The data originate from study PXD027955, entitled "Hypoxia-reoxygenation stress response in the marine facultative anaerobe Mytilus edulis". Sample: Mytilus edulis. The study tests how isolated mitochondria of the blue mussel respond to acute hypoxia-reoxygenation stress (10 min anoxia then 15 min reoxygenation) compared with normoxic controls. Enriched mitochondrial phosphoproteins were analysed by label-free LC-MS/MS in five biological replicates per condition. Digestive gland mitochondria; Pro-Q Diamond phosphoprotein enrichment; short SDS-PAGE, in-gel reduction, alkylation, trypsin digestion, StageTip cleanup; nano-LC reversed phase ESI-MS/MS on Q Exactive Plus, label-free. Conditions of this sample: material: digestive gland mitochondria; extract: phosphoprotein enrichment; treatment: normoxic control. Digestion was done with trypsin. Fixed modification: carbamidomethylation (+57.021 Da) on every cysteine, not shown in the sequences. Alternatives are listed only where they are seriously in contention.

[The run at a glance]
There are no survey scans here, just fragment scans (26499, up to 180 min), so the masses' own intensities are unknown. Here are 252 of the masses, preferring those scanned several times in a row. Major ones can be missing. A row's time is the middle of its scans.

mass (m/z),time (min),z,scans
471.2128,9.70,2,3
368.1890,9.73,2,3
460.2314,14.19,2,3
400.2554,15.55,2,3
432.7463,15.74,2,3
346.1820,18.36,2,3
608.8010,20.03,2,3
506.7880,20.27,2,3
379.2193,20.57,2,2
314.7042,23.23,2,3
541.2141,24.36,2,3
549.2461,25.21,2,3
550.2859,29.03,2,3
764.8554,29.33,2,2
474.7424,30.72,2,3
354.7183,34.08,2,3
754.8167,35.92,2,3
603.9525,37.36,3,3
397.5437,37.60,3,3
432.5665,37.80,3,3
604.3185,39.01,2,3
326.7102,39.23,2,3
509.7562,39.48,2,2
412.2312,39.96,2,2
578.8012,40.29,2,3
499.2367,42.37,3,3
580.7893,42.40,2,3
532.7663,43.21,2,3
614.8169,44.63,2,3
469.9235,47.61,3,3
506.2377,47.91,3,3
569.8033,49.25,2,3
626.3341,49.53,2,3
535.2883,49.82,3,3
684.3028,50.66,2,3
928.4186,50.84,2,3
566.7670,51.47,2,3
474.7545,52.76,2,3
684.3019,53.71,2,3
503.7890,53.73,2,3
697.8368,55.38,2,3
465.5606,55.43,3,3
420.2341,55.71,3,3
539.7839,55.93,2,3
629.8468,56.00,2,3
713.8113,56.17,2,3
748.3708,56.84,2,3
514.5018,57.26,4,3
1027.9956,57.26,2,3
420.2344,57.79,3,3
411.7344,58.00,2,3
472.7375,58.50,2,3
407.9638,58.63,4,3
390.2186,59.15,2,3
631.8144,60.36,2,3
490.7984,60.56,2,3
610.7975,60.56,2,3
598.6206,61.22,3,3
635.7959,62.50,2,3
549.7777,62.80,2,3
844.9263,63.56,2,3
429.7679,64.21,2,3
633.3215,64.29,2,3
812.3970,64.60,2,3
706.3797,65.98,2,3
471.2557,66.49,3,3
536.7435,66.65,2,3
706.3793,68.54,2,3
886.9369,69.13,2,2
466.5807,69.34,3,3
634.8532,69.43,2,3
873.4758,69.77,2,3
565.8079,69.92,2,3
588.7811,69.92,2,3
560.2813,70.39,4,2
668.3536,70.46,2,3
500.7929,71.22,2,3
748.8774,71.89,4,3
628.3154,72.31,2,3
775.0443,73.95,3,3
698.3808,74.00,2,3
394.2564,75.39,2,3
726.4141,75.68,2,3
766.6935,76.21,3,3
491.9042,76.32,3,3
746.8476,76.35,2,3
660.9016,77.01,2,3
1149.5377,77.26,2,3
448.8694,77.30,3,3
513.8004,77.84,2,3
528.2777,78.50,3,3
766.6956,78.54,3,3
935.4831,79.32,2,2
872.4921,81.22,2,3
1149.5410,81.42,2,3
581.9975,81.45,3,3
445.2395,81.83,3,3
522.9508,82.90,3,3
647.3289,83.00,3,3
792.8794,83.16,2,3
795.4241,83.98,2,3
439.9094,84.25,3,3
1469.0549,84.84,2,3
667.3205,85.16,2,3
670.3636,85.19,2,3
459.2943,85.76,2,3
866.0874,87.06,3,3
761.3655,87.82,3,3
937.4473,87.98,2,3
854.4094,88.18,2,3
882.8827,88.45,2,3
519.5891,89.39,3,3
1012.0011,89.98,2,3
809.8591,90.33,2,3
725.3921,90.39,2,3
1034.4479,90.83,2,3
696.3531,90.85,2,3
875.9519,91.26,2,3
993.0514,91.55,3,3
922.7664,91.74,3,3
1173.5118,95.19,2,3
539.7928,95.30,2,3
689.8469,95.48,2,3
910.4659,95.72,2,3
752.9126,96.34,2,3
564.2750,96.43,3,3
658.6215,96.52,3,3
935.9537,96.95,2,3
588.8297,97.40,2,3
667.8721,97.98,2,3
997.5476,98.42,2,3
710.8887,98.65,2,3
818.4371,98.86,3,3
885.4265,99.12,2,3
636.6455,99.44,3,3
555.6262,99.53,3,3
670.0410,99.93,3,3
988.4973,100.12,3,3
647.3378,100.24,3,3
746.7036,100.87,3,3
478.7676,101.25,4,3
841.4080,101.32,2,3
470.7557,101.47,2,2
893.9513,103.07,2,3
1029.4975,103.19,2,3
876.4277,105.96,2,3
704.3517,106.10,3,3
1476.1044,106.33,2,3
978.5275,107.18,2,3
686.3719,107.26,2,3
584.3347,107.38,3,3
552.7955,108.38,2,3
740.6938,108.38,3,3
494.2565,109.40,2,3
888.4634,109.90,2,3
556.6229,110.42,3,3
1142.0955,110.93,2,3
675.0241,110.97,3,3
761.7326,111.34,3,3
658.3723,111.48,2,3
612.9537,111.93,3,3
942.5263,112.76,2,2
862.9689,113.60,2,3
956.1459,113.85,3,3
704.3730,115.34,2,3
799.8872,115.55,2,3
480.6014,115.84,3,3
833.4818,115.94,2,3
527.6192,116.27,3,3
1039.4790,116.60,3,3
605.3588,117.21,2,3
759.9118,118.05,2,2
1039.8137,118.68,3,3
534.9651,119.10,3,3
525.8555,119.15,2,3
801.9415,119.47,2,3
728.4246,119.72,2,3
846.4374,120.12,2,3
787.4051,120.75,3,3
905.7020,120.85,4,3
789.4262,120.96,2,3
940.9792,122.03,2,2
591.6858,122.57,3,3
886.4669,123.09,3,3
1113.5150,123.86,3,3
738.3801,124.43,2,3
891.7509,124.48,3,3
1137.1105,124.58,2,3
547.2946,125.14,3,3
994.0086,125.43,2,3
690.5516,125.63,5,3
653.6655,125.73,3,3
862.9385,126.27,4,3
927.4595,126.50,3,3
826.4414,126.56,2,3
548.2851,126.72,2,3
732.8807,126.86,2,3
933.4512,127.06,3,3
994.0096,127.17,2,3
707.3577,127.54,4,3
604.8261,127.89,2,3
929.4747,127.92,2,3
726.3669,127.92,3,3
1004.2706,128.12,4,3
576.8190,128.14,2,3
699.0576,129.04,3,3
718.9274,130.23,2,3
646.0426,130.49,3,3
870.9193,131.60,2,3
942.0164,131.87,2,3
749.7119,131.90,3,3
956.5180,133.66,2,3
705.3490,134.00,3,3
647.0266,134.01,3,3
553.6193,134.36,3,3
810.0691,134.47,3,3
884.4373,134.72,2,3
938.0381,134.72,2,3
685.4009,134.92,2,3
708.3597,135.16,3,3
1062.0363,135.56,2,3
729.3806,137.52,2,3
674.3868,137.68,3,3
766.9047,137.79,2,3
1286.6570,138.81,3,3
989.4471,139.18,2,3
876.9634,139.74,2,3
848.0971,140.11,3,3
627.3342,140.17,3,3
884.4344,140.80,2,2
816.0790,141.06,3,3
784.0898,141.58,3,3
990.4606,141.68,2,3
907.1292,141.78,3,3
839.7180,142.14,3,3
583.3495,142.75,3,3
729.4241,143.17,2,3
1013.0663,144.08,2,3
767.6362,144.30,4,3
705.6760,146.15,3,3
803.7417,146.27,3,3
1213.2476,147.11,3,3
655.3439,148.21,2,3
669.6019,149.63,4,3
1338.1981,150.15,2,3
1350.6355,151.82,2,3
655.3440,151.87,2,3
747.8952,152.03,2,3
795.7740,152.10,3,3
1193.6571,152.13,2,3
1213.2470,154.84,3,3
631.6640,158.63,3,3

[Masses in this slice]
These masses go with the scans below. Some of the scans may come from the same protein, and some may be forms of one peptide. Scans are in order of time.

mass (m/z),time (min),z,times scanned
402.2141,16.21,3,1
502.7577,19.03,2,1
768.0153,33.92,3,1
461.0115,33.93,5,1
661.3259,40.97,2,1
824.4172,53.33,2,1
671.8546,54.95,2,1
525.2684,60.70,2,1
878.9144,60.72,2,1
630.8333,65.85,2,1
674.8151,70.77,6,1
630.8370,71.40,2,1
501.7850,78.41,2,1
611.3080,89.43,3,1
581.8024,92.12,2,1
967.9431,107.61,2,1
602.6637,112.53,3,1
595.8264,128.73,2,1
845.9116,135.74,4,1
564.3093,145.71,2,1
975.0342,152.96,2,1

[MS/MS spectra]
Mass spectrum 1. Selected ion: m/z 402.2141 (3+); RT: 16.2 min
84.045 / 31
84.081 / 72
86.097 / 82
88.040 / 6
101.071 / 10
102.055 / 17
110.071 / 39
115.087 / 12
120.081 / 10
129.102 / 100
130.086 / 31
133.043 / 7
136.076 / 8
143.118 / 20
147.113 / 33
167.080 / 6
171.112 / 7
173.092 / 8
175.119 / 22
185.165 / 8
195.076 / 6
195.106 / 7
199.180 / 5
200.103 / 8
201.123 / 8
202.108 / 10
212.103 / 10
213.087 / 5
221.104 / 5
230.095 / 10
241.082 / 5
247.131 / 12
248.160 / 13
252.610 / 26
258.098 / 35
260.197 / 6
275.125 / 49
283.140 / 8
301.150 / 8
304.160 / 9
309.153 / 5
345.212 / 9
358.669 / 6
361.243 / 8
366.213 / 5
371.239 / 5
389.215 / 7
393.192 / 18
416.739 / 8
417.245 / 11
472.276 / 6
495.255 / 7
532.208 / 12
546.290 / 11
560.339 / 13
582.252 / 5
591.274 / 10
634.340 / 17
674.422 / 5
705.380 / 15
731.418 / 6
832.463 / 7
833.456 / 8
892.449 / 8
Fragment matches: imm Q-NH3 at 84.045; imm K-NH3 at 84.081; imm L/I at 86.097; imm Q at 101.071; imm H at 110.071; y1-H2O at 129.102; y1-NH3 at 130.086; imm C(cam) at 133.043; y1 at 147.113; a2 at 247.131; y2 at 260.197; b2 at 275.125; AQT-H2O internal at 283.140; AQT internal at 301.150; b6++ at 358.669; y3 at 361.243; y4-NH3 at 472.276; b4 at 532.208; y5 at 560.339; y7 at 833.456
Best hit: HHPCIAQTLK [confident, 99%]

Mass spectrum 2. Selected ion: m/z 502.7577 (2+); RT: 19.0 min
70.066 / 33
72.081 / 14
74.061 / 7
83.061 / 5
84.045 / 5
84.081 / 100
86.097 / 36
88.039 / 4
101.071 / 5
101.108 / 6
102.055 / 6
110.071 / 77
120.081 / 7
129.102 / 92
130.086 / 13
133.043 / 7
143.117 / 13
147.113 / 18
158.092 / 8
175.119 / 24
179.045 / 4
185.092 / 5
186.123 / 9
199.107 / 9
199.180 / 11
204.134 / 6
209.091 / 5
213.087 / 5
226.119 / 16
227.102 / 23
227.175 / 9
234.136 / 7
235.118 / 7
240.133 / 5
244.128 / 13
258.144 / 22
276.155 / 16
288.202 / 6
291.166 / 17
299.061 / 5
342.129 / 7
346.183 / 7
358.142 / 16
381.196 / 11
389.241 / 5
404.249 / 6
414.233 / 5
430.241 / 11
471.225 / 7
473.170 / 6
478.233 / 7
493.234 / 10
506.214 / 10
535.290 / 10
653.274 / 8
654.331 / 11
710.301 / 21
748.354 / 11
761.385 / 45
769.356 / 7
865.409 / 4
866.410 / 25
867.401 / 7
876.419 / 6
Fragment matches: imm P at 70.066; imm E-H2O at 84.045; imm K-NH3 at 84.081; imm L/I at 86.097; imm D at 88.039; a1 at 101.108; imm E at 102.055; y1-H2O at 129.102; y1-NH3 at 130.086; y1 at 147.113; y2-H2O at 186.123; y2 at 204.134; b2-H2O at 226.119; b2-NH3 at 227.102; ISG-H2O internal at 240.133; b2 at 244.128; ISG internal at 258.144; y3 at 291.166; DPE internal at 342.129; PEM internal at 358.142; y7++ at 381.196; y4 at 404.249; PEMI internal at 471.225; DPEM internal at 473.170; y5 at 535.290; y7 at 761.385; y8 at 876.419
Best hit: KDPEMISGK [confident, 99%]

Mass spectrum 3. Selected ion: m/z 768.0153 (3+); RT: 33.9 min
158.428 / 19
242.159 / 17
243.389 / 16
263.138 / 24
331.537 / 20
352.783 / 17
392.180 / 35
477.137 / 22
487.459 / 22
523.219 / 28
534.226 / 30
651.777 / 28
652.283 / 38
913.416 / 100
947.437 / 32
Fragment matches: b4 at 534.226; b10++ at 651.777; b10++ iso1 at 652.283; b7 at 913.416
Best hit: FRDDELHHHDTGLEHDAEK as its M+1 isotope [possible, 60%] or something else [possible, 40%]

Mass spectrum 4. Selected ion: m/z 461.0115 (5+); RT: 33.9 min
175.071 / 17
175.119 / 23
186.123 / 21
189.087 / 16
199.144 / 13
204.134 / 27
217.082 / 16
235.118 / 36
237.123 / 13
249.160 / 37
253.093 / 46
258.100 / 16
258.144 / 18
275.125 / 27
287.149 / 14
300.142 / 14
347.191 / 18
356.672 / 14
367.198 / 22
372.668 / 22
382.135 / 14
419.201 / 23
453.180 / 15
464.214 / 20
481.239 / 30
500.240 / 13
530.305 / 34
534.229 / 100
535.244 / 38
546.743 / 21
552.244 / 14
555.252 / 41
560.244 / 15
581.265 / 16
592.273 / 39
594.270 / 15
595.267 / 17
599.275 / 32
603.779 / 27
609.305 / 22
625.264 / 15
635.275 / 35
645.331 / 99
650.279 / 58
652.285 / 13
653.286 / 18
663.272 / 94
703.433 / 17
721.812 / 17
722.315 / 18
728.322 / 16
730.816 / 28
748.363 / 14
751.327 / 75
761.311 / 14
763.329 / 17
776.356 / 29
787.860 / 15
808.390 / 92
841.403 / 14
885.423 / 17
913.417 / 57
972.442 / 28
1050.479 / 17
Fragment matches: y2-H2O at 258.144; b2-NH3 at 287.149; y5++ at 300.142; y3 at 347.191; EHD internal at 382.135; b3 at 419.201; y9++ at 500.240; b4 at 534.229; y5-H2O at 581.265; b9++ at 594.270; y5 at 599.275; a5 at 635.275; b16+++ at 652.285; b5 at 663.272; b12-H2O++ at 721.812; b12-H2O++ iso1 at 722.315; y6 at 728.322; b12++ at 730.816; a6 at 748.363; b6 at 776.356; y7 at 841.403; a7 at 885.423; b7 at 913.417; b8 at 1050.479
Best hit: FRDDELHHHDTGLEHDAEK [confident, 99%]

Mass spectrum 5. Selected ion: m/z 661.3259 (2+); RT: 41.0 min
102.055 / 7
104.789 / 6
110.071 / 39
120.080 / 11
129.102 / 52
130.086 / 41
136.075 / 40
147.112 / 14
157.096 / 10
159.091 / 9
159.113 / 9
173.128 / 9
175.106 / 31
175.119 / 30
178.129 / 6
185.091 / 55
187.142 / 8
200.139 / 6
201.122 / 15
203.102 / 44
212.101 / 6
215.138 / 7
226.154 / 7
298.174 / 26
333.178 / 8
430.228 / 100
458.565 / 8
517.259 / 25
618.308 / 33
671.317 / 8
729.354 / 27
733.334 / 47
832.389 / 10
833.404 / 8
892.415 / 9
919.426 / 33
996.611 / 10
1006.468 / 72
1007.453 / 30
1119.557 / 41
Fragment matches: imm E at 102.055; y1-H2O at 129.102; y1-NH3 at 130.086; y1 at 147.112; LS-CO internal at 173.128; a2 at 175.106; b2-H2O at 185.091; TL-CO internal at 187.142; LS internal at 201.122; b2 at 203.102; TL internal at 215.138; b3-H2O at 298.174; y3 at 333.178; y4 at 430.228; y5 at 517.259; y6 at 618.308; y7 at 733.334; y8 at 832.389; b9 at 892.415; y9 at 919.426; y10 at 1006.468; y11 at 1119.557
Best hit: TTLSSVDTSPGEK [confident, 99%]

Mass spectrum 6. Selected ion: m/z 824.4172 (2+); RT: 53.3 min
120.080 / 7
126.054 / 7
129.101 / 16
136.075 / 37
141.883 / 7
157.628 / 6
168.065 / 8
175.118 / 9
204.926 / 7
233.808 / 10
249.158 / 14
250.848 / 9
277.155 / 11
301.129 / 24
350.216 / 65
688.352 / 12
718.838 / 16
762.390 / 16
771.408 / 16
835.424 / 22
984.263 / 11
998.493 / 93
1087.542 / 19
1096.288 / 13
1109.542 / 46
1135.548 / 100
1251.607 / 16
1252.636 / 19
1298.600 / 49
Fragment matches: imm F at 120.080; imm Y at 136.075; y1 at 175.118; HY internal at 301.129; b3 at 350.216; y6 at 688.352; y7 at 835.424; y8 at 998.493; y9 at 1135.548; y10 at 1298.600
Best hit: VIHYHYFTPVSER [confident, 99%]

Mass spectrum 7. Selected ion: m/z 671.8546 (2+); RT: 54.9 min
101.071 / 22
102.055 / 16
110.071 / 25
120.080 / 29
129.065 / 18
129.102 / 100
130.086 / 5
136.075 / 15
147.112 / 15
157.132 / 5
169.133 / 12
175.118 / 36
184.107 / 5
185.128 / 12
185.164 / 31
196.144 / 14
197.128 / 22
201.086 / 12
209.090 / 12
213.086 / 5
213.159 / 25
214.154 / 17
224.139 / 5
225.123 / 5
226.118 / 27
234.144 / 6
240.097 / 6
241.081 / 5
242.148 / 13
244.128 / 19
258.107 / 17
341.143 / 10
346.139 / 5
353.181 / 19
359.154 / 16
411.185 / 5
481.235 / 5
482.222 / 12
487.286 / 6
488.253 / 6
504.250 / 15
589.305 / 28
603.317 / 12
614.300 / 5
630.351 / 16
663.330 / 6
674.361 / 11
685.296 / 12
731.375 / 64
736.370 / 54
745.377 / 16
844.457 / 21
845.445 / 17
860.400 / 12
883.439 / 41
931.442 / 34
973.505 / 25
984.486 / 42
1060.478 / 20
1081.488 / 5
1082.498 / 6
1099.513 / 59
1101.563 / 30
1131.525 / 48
Fragment matches: a1 at 101.071; imm E at 102.055; y1 at 175.118; a2 at 214.154; b2-H2O at 224.139; b2-NH3 at 225.123; b2 at 242.148; b3-NH3 at 353.181; b4-H2O at 481.235; b4-NH3 at 482.222; y4 at 504.250; y5 at 603.317; y6 at 674.361; y7 at 731.375; y8 at 844.457; y9 at 973.505; y10 at 1101.563
Best hit: QIQELGAVTNNR [confident, 99%]

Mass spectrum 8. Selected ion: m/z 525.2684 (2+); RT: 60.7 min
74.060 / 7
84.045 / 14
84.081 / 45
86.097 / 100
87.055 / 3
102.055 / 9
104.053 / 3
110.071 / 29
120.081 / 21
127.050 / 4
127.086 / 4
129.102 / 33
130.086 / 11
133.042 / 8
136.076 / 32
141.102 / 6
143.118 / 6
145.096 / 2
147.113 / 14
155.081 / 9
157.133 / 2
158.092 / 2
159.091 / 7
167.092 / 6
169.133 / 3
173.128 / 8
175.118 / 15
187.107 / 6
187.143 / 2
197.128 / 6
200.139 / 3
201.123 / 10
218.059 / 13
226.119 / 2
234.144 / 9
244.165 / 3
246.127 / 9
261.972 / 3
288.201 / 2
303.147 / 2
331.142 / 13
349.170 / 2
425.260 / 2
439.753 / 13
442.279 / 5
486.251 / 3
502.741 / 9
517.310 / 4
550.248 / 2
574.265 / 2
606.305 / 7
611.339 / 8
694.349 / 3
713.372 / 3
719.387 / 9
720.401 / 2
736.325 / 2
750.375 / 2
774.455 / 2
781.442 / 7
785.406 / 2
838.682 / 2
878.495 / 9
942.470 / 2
Fragment matches: imm T at 74.060; imm K-NH3 at 84.081; imm L/I at 86.097; y1-H2O at 129.102; y1-NH3 at 130.086; a1 at 133.042; y1 at 147.113; b2 at 218.059; y2 at 234.144; a3 at 303.147; b3 at 331.142; y3 at 349.170; y6 at 606.305; y7 at 719.387
Best hit: CGLLGTVDSK [confident, 99%]

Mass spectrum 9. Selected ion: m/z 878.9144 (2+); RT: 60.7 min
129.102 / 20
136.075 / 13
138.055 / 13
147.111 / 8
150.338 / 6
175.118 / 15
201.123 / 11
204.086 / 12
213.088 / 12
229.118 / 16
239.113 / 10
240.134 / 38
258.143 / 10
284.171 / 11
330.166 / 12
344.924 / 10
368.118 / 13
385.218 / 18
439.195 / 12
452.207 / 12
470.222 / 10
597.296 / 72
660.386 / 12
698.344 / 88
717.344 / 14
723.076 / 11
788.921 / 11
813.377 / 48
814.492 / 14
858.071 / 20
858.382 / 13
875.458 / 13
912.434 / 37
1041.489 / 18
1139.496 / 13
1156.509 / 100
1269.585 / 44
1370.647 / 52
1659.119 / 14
Fragment matches: y1-H2O at 129.102; y1 at 147.111; VE-CO internal at 201.123; PD internal at 213.088; VE internal at 229.118; TH internal at 239.113; b3-H2O at 240.134; b3 at 258.143; y2 at 284.171; VET internal at 330.166; y3 at 385.218; b5-H2O at 470.222; y5 at 597.296; y6 at 698.344; y7 at 813.377; y8 at 912.434; y9 at 1041.489; y10-NH3 at 1139.496; y10 at 1156.509; y11 at 1269.585; y12 at 1370.647
Best hit: ASVETLDEVDTPDTHK [confident, 99%]

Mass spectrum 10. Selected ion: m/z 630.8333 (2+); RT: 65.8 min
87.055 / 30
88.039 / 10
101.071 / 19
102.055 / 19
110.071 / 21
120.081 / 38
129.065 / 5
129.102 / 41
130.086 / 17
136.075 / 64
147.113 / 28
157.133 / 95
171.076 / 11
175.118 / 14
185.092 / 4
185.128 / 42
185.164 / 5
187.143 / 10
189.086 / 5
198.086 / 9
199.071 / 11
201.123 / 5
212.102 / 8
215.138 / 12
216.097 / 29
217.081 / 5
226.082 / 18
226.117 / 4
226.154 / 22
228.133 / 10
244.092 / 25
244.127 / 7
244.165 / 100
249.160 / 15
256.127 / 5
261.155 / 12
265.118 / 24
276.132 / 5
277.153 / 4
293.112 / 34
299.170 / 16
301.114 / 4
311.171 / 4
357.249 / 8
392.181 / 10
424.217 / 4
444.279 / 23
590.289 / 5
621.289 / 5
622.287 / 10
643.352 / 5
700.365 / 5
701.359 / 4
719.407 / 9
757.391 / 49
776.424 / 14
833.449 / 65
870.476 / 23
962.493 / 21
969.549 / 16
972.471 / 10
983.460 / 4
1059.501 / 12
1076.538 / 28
Fragment matches: imm N at 87.055; imm Q at 101.071; imm E at 102.055; imm F at 120.081; y1-H2O at 129.102; y1-NH3 at 130.086; y1 at 147.113; a2 at 157.133; b2 at 185.128; QS-H2O internal at 198.086; SL internal at 201.123; QS internal at 216.097; NE-H2O internal at 226.082; y2-H2O at 226.154; LN internal at 228.133; NE internal at 244.092; y2 at 244.165; FQ internal at 276.132; b3 at 299.170; NEG internal at 301.114; y3 at 357.249; y4 at 444.279; y6 at 719.407; y7 at 776.424; y8 at 833.449; y9 at 962.493; y10-NH3 at 1059.501; y10 at 1076.538
Best hit: ALNEGGFQSLPK [confident, 99%]

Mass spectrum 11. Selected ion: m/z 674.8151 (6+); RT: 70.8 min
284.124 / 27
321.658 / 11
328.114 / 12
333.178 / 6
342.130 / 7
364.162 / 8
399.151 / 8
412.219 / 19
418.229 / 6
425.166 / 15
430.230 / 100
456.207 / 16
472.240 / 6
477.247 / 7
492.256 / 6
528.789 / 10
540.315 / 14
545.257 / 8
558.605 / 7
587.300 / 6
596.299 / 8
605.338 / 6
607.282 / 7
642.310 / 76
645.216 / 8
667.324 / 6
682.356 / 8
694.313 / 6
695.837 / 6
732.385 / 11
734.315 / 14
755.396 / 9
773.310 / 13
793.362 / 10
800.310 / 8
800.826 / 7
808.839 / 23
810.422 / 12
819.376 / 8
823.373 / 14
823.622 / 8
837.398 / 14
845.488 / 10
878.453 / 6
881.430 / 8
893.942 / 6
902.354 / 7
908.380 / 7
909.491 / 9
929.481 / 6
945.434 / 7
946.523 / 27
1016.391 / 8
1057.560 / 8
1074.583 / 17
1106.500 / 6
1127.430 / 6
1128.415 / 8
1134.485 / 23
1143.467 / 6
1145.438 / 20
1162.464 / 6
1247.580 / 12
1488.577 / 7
Fragment matches: no assignments
Best hit: no confident match

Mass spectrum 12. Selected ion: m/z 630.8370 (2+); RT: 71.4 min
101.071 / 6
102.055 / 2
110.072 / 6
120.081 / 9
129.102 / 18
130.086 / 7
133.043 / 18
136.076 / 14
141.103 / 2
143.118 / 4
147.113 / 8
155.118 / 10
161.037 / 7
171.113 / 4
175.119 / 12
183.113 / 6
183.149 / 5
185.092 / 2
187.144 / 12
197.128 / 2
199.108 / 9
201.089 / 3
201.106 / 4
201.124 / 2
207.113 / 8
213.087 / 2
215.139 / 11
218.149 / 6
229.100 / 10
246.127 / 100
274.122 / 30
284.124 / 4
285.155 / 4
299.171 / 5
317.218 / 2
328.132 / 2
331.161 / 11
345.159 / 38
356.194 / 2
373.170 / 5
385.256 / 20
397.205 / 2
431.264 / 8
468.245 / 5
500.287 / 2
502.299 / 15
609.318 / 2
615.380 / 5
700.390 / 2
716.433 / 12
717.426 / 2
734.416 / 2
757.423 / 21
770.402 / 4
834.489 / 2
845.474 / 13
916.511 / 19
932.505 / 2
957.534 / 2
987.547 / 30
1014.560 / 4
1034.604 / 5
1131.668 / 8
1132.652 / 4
Fragment matches: imm E at 102.055; y1-H2O at 129.102; y1-NH3 at 130.086; a1 at 133.043; VA-CO internal at 143.118; y1 at 147.113; VA internal at 171.113; TI-CO internal at 187.144; TI-H2O internal at 197.128; AE internal at 201.089; y2-NH3 at 201.124; TI internal at 215.139; y2 at 218.149; a2 at 246.127; b2 at 274.122; ANV internal at 285.155; IAN internal at 299.171; y3 at 317.218; b3 at 345.159; ANVA internal at 356.194; AAET internal at 373.170; y4 at 431.264; y5 at 502.299; y6 at 615.380; y7 at 716.433; y8 at 845.474; y9 at 916.511; y10 at 987.547
Best hit: CLAAETIANVAK [confident, 99%]

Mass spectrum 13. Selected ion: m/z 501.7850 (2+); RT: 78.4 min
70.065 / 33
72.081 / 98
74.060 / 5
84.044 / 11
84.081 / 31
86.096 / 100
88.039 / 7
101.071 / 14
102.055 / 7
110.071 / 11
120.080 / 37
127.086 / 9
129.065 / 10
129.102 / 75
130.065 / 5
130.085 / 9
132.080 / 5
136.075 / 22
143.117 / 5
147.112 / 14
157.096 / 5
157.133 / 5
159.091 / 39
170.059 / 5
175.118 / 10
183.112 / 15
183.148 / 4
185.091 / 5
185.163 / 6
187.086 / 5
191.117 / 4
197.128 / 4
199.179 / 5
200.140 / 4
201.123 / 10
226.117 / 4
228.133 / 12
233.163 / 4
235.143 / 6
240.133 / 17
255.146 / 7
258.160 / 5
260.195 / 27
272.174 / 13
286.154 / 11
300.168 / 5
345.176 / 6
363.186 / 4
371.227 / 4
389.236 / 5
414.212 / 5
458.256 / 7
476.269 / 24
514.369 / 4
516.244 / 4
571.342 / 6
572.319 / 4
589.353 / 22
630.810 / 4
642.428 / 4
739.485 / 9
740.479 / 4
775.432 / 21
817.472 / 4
Fragment matches: imm V at 72.081; imm E-H2O at 84.044; imm K-NH3 at 84.081; imm L/I at 86.096; a2 at 101.071; imm E at 102.055; b2 at 129.065; imm W at 159.091; IS-H2O internal at 183.112; a3 at 200.140; IS internal at 201.123; b3 at 228.133; VW-CO internal at 258.160; y2 at 260.195; WI-CO internal at 272.174; VW internal at 286.154; WI internal at 300.168; SEK internal at 345.176; y3-H2O at 371.227; y3 at 389.236; b4 at 414.212; y4-H2O at 458.256; y4 at 476.269; WISE internal at 516.244; y5-H2O at 571.342; y5 at 589.353; y6 at 775.432
Best hit: GAVWISEKI [confident, 99%]

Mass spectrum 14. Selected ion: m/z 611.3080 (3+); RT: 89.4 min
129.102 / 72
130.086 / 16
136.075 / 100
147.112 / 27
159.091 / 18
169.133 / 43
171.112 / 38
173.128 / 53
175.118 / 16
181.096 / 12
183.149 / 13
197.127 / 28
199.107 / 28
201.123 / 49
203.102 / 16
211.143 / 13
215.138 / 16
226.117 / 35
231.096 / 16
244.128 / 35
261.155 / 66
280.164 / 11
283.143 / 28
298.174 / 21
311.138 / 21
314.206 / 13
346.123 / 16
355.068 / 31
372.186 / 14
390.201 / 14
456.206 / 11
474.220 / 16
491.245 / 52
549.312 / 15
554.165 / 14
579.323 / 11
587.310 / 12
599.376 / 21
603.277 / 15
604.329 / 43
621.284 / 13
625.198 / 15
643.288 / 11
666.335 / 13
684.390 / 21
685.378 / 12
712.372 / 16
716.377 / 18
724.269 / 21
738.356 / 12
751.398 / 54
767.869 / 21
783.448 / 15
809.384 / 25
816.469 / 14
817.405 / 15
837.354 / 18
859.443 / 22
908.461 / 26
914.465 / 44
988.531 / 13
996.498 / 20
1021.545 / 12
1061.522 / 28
Fragment matches: y1-H2O at 129.102; y1-NH3 at 130.086; imm Y at 136.075; y1 at 147.112; PV-CO internal at 169.133; a2 at 171.112; VT-CO internal at 173.128; b2-H2O at 181.096; PV internal at 197.127; b2 at 199.107; VT internal at 201.123; TE-CO internal at 203.102; LT internal at 215.138; TE internal at 231.096; y2-NH3 at 244.128; y2 at 261.155; b3-H2O at 280.164; FY-CO internal at 283.143; b3 at 298.174; FY internal at 311.138; TED internal at 346.123; y3-H2O at 372.186; y3 at 390.201; y4-NH3 at 474.220; y4 at 491.245; y5-NH3 at 587.310; y5 at 604.329; b6 at 643.288; y6 at 751.398; y12++ at 767.869; y13++ at 817.405; y7 at 914.465; y8 at 1061.522
Best hit: TPVTEDKFYFLTENK [confident, 99%]

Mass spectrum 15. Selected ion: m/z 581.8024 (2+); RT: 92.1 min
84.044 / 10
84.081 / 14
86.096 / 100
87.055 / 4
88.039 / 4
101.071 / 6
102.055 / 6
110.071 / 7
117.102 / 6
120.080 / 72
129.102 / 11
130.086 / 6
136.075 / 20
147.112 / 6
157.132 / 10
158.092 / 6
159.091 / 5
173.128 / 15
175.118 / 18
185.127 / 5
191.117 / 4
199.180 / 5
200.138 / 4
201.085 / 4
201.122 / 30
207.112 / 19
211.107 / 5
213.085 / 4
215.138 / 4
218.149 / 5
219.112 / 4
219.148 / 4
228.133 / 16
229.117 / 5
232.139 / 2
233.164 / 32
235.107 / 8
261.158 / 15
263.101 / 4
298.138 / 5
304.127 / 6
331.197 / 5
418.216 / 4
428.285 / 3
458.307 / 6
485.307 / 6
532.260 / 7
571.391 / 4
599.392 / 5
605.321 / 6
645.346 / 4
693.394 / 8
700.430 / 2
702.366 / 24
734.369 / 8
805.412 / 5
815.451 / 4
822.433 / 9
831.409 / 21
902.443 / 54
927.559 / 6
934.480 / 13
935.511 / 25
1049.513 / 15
Fragment matches: imm E-H2O at 84.044; imm L/I at 86.096; imm N at 87.055; imm E at 102.055; imm F at 120.080; y1-NH3 at 158.092; imm W at 159.091; y1 at 175.118; FA-CO internal at 191.117; IN-CO internal at 200.138; AE internal at 201.085; FA internal at 219.112; IN internal at 228.133; y2 at 232.139; a2 at 233.164; b2 at 261.158; y3 at 418.216; y4 at 532.260; y5 at 645.346; y6 at 702.366; y7 at 831.409; y8 at 902.443; y9 at 1049.513
Best hit: IFAEGINWGR [confident, 99%]

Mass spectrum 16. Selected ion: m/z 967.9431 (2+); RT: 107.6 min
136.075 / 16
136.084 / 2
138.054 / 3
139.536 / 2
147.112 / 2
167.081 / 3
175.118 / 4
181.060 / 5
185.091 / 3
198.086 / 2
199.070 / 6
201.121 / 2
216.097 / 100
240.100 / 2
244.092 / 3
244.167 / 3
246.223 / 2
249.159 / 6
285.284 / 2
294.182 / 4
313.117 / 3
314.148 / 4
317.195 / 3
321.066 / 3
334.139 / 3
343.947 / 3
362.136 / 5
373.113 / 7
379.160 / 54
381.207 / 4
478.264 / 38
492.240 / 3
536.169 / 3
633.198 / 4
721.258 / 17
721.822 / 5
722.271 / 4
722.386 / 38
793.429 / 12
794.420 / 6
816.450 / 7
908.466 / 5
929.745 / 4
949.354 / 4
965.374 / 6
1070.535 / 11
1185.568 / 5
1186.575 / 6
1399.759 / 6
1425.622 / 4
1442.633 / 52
Fragment matches: no assignments
Best hit: none found

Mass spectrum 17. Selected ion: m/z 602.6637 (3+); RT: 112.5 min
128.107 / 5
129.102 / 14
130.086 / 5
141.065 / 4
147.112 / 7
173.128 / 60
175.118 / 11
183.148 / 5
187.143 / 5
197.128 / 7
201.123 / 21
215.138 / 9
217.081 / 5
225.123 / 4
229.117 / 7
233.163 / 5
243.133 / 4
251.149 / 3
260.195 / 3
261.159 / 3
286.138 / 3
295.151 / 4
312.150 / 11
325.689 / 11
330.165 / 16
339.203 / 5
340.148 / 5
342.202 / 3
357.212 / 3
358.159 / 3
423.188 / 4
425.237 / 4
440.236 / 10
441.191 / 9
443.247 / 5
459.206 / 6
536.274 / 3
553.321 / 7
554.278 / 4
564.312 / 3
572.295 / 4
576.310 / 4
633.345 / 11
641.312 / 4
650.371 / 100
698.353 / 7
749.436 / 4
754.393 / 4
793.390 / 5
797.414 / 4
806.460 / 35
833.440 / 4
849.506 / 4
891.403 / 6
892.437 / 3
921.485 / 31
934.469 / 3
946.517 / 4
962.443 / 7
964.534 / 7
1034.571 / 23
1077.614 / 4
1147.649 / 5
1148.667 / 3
Fragment matches: a2 at 173.128; y1 at 175.118; TL-CO internal at 187.143; VP internal at 197.128; b2 at 201.123; TL internal at 215.138; DT internal at 217.081; EL-H2O internal at 225.123; VE internal at 229.117; EL internal at 243.133; LDG internal at 286.138; y2-NH3 at 295.151; y5++ at 325.689; b3 at 330.165; PIQ internal at 339.203; ELD-H2O internal at 340.148; VEL internal at 342.202; ELD internal at 358.159; b4-H2O at 425.237; y3 at 440.236; b4 at 443.247; ELDT internal at 459.206; y4 at 553.321; y5-NH3 at 633.345; b6-H2O at 641.312; y5 at 650.371; y6 at 749.436; b7-H2O at 754.393; y7 at 806.460; y8 at 921.485; y9 at 1034.571; y10 at 1147.649
Best hit: TVELDTLLDGVPIQHR [confident, 99%]

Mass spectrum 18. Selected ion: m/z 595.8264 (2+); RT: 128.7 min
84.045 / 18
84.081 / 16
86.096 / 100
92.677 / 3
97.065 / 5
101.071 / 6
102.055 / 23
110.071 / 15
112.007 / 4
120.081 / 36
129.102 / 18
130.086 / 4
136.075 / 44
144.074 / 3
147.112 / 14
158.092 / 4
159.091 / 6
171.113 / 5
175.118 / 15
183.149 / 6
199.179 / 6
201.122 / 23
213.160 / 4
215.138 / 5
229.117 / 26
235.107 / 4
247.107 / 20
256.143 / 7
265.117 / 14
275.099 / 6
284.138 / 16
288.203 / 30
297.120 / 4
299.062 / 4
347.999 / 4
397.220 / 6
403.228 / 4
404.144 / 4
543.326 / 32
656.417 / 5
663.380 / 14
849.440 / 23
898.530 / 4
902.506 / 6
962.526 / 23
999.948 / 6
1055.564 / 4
Fragment matches: imm E-H2O at 84.045; imm L/I at 86.096; imm E at 102.055; imm F at 120.081; y1-NH3 at 158.092; LG internal at 171.113; y1 at 175.118; a2 at 201.122; b2 at 229.117; y2 at 288.203; y3 at 403.228; y5 at 663.380; y7 at 849.440; y8 at 962.526
Best hit: VELGELFDIR [confident, 99%]

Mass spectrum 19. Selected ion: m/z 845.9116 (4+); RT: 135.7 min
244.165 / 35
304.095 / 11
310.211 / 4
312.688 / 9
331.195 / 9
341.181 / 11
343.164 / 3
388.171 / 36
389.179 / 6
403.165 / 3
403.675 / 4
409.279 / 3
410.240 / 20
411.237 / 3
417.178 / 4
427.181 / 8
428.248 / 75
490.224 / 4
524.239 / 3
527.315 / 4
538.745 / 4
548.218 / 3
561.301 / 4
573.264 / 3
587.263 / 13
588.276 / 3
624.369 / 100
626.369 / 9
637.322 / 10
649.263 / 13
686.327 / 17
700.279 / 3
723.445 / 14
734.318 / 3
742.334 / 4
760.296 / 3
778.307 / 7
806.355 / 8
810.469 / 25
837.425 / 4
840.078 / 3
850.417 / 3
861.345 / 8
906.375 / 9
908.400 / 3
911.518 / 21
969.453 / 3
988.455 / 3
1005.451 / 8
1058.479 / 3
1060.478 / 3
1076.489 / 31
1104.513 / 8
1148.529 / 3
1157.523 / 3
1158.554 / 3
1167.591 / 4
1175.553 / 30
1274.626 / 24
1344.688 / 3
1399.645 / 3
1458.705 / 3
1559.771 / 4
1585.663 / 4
Fragment matches: no assignments
Best hit: no peptide assigned

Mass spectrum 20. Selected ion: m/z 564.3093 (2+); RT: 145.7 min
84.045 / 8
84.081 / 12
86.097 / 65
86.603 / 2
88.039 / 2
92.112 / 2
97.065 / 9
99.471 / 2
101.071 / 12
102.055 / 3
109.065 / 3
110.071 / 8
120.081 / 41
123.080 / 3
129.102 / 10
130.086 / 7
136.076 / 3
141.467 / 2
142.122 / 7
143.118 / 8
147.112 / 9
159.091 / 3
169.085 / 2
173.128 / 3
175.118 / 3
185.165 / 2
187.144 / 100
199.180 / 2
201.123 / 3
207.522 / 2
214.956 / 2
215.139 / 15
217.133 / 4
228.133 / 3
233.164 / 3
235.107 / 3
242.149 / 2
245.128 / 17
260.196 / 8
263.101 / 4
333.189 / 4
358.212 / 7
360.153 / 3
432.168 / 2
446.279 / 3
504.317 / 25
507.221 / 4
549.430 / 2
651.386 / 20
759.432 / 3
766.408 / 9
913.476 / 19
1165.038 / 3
Fragment matches: imm K-NH3 at 84.081; imm L/I at 86.097; imm D at 88.039; imm F at 120.081; y1-H2O at 129.102; y1-NH3 at 130.086; y1 at 147.112; a2 at 187.144; b2 at 215.139; FP-CO internal at 217.133; FD-CO internal at 235.107; FP internal at 245.128; y2 at 260.196; FD internal at 263.101; PFL internal at 358.212; DFP internal at 360.153; y4 at 504.317; FDFP internal at 507.221; y5 at 651.386; y6 at 766.408; y7 at 913.476
Best hit: TLFDFPFLK [confident, 99%]

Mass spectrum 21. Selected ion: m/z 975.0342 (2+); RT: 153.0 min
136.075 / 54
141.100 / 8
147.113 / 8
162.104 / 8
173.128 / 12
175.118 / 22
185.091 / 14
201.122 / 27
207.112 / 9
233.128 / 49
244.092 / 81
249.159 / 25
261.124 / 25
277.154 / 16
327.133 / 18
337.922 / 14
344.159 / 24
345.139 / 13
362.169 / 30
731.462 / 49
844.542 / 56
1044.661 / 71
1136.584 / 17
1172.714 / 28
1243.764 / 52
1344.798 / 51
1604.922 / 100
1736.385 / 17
Fragment matches: imm Y at 136.075; y1 at 147.113; SI-CO internal at 173.128; SI internal at 201.122; PY-CO internal at 233.128; b2 at 244.092; PY internal at 261.124; b3-H2O at 327.133; TPY-H2O internal at 344.159; b3 at 345.139; TPY internal at 362.169; y7 at 731.462; y8 at 844.542; y10 at 1044.661; y11 at 1172.714; y12 at 1243.764; y13 at 1344.798; y15 at 1604.922
Best hit: DQTPYTAQSIISLLTGLK [confident, 99%]

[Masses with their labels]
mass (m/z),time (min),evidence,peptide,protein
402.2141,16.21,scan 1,HHPCIAQTLK,Electron transfer flavoprotein-ubiquinone oxidoreductase (A0A8S3UL54)
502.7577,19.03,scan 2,KDPEMISGK,"Mitochondrial pyruvate carrier-like protein,Mitochondrial pyruvate carrier 1,Probable mitochondrial pyruvate carrier 1 (A0A8S3T180)"
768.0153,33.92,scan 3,FRDDELHHHDTGLEHDAEK as its M+1 isotope (uncertain),"5-demethoxyubiquinone hydroxylase, mitochondrial (A0A8S3T9P7), if the peptide is right"
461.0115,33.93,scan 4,FRDDELHHHDTGLEHDAEK,"5-demethoxyubiquinone hydroxylase, mitochondrial (A0A8S3T9P7)"
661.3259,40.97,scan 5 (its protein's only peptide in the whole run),TTLSSVDTSPGEK,ADP-ribosylation factor GTPase-activating protein 1 (A0A8S3SWH1) (rests on one peptide)
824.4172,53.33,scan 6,VIHYHYFTPVSER,"Mitochondrial pyruvate carrier-like protein,Mitochondrial pyruvate carrier 1,Probable mitochondrial pyruvate carrier 1 (A0A8S3T180)"
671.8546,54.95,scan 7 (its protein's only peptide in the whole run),QIQELGAVTNNR,MYO18 (A0A8S3VR20) (rests on one peptide)
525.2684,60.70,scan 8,CGLLGTVDSK,"phosphatidylinositol-3,5-bisphosphate 3-phosphatase (A0A8S3TYJ7)"
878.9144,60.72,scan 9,ASVETLDEVDTPDTHK,Actin-modulator (A0A8S3R204)
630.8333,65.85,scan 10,ALNEGGFQSLPK,Electron transfer flavoprotein-ubiquinone oxidoreductase (A0A8S3UL54)
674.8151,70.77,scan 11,unlabelled,-
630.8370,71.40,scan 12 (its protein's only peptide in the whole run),CLAAETIANVAK,ARMC4 (A0A8S3U6V1) (rests on one peptide)
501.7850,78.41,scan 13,GAVWISEKI,"5-demethoxyubiquinone hydroxylase, mitochondrial (A0A8S3T9P7)"
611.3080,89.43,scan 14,TPVTEDKFYFLTENK,Electron transfer flavoprotein-ubiquinone oxidoreductase (A0A8S3UL54)
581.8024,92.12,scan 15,IFAEGINWGR,BAK (A0A8S3VCB8)
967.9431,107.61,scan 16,unlabelled,-
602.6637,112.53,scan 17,TVELDTLLDGVPIQHR,Actin-modulator (A0A8S3R204)
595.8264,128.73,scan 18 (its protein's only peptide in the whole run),VELGELFDIR,DUF885 domain-containing protein (A0A8S3PLY4) (rests on one peptide)
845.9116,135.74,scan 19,unlabelled,-
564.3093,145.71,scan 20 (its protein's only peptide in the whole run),TLFDFPFLK,Protein ABHD13 (A0A8S3PN29) (rests on one peptide)
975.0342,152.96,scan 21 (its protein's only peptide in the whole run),DQTPYTAQSIISLLTGLK,"Protein furry homolog,Protein furry,Protein furry homolog-like (A0A8S3R6R8) (rests on one peptide)"

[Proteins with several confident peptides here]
- Scans 1, 10 and 14: 3 peptides of Electron transfer flavoprotein-ubiquinone oxidoreductase (MEDL_55155, A0A8S3UL54). These scans cover residues 127-141, 349-358 and 369-380 of its 623 residues.
- Scans 2 and 6: 2 peptides of Mitochondrial pyruvate carrier-like protein,Mitochondrial pyruvate carrier 1,Probable mitochondrial pyruvate carrier 1 (MEDL_38706, A0A8S3T180). These scans cover residues 44-52 and 96-108 of its 530 residues.
- Scans 4 and 13: 2 peptides of 5-demethoxyubiquinone hydroxylase, mitochondrial (MEDL_43055, A0A8S3T9P7). These scans cover residues 136-154 and 171-179 of its 179 residues. Scan 3 may belong here too.
- Scans 9 and 17: 2 peptides of Actin-modulator (MEDL_13894, A0A8S3R204). These scans cover residues 113-128 and 235-250 of its 368 residues.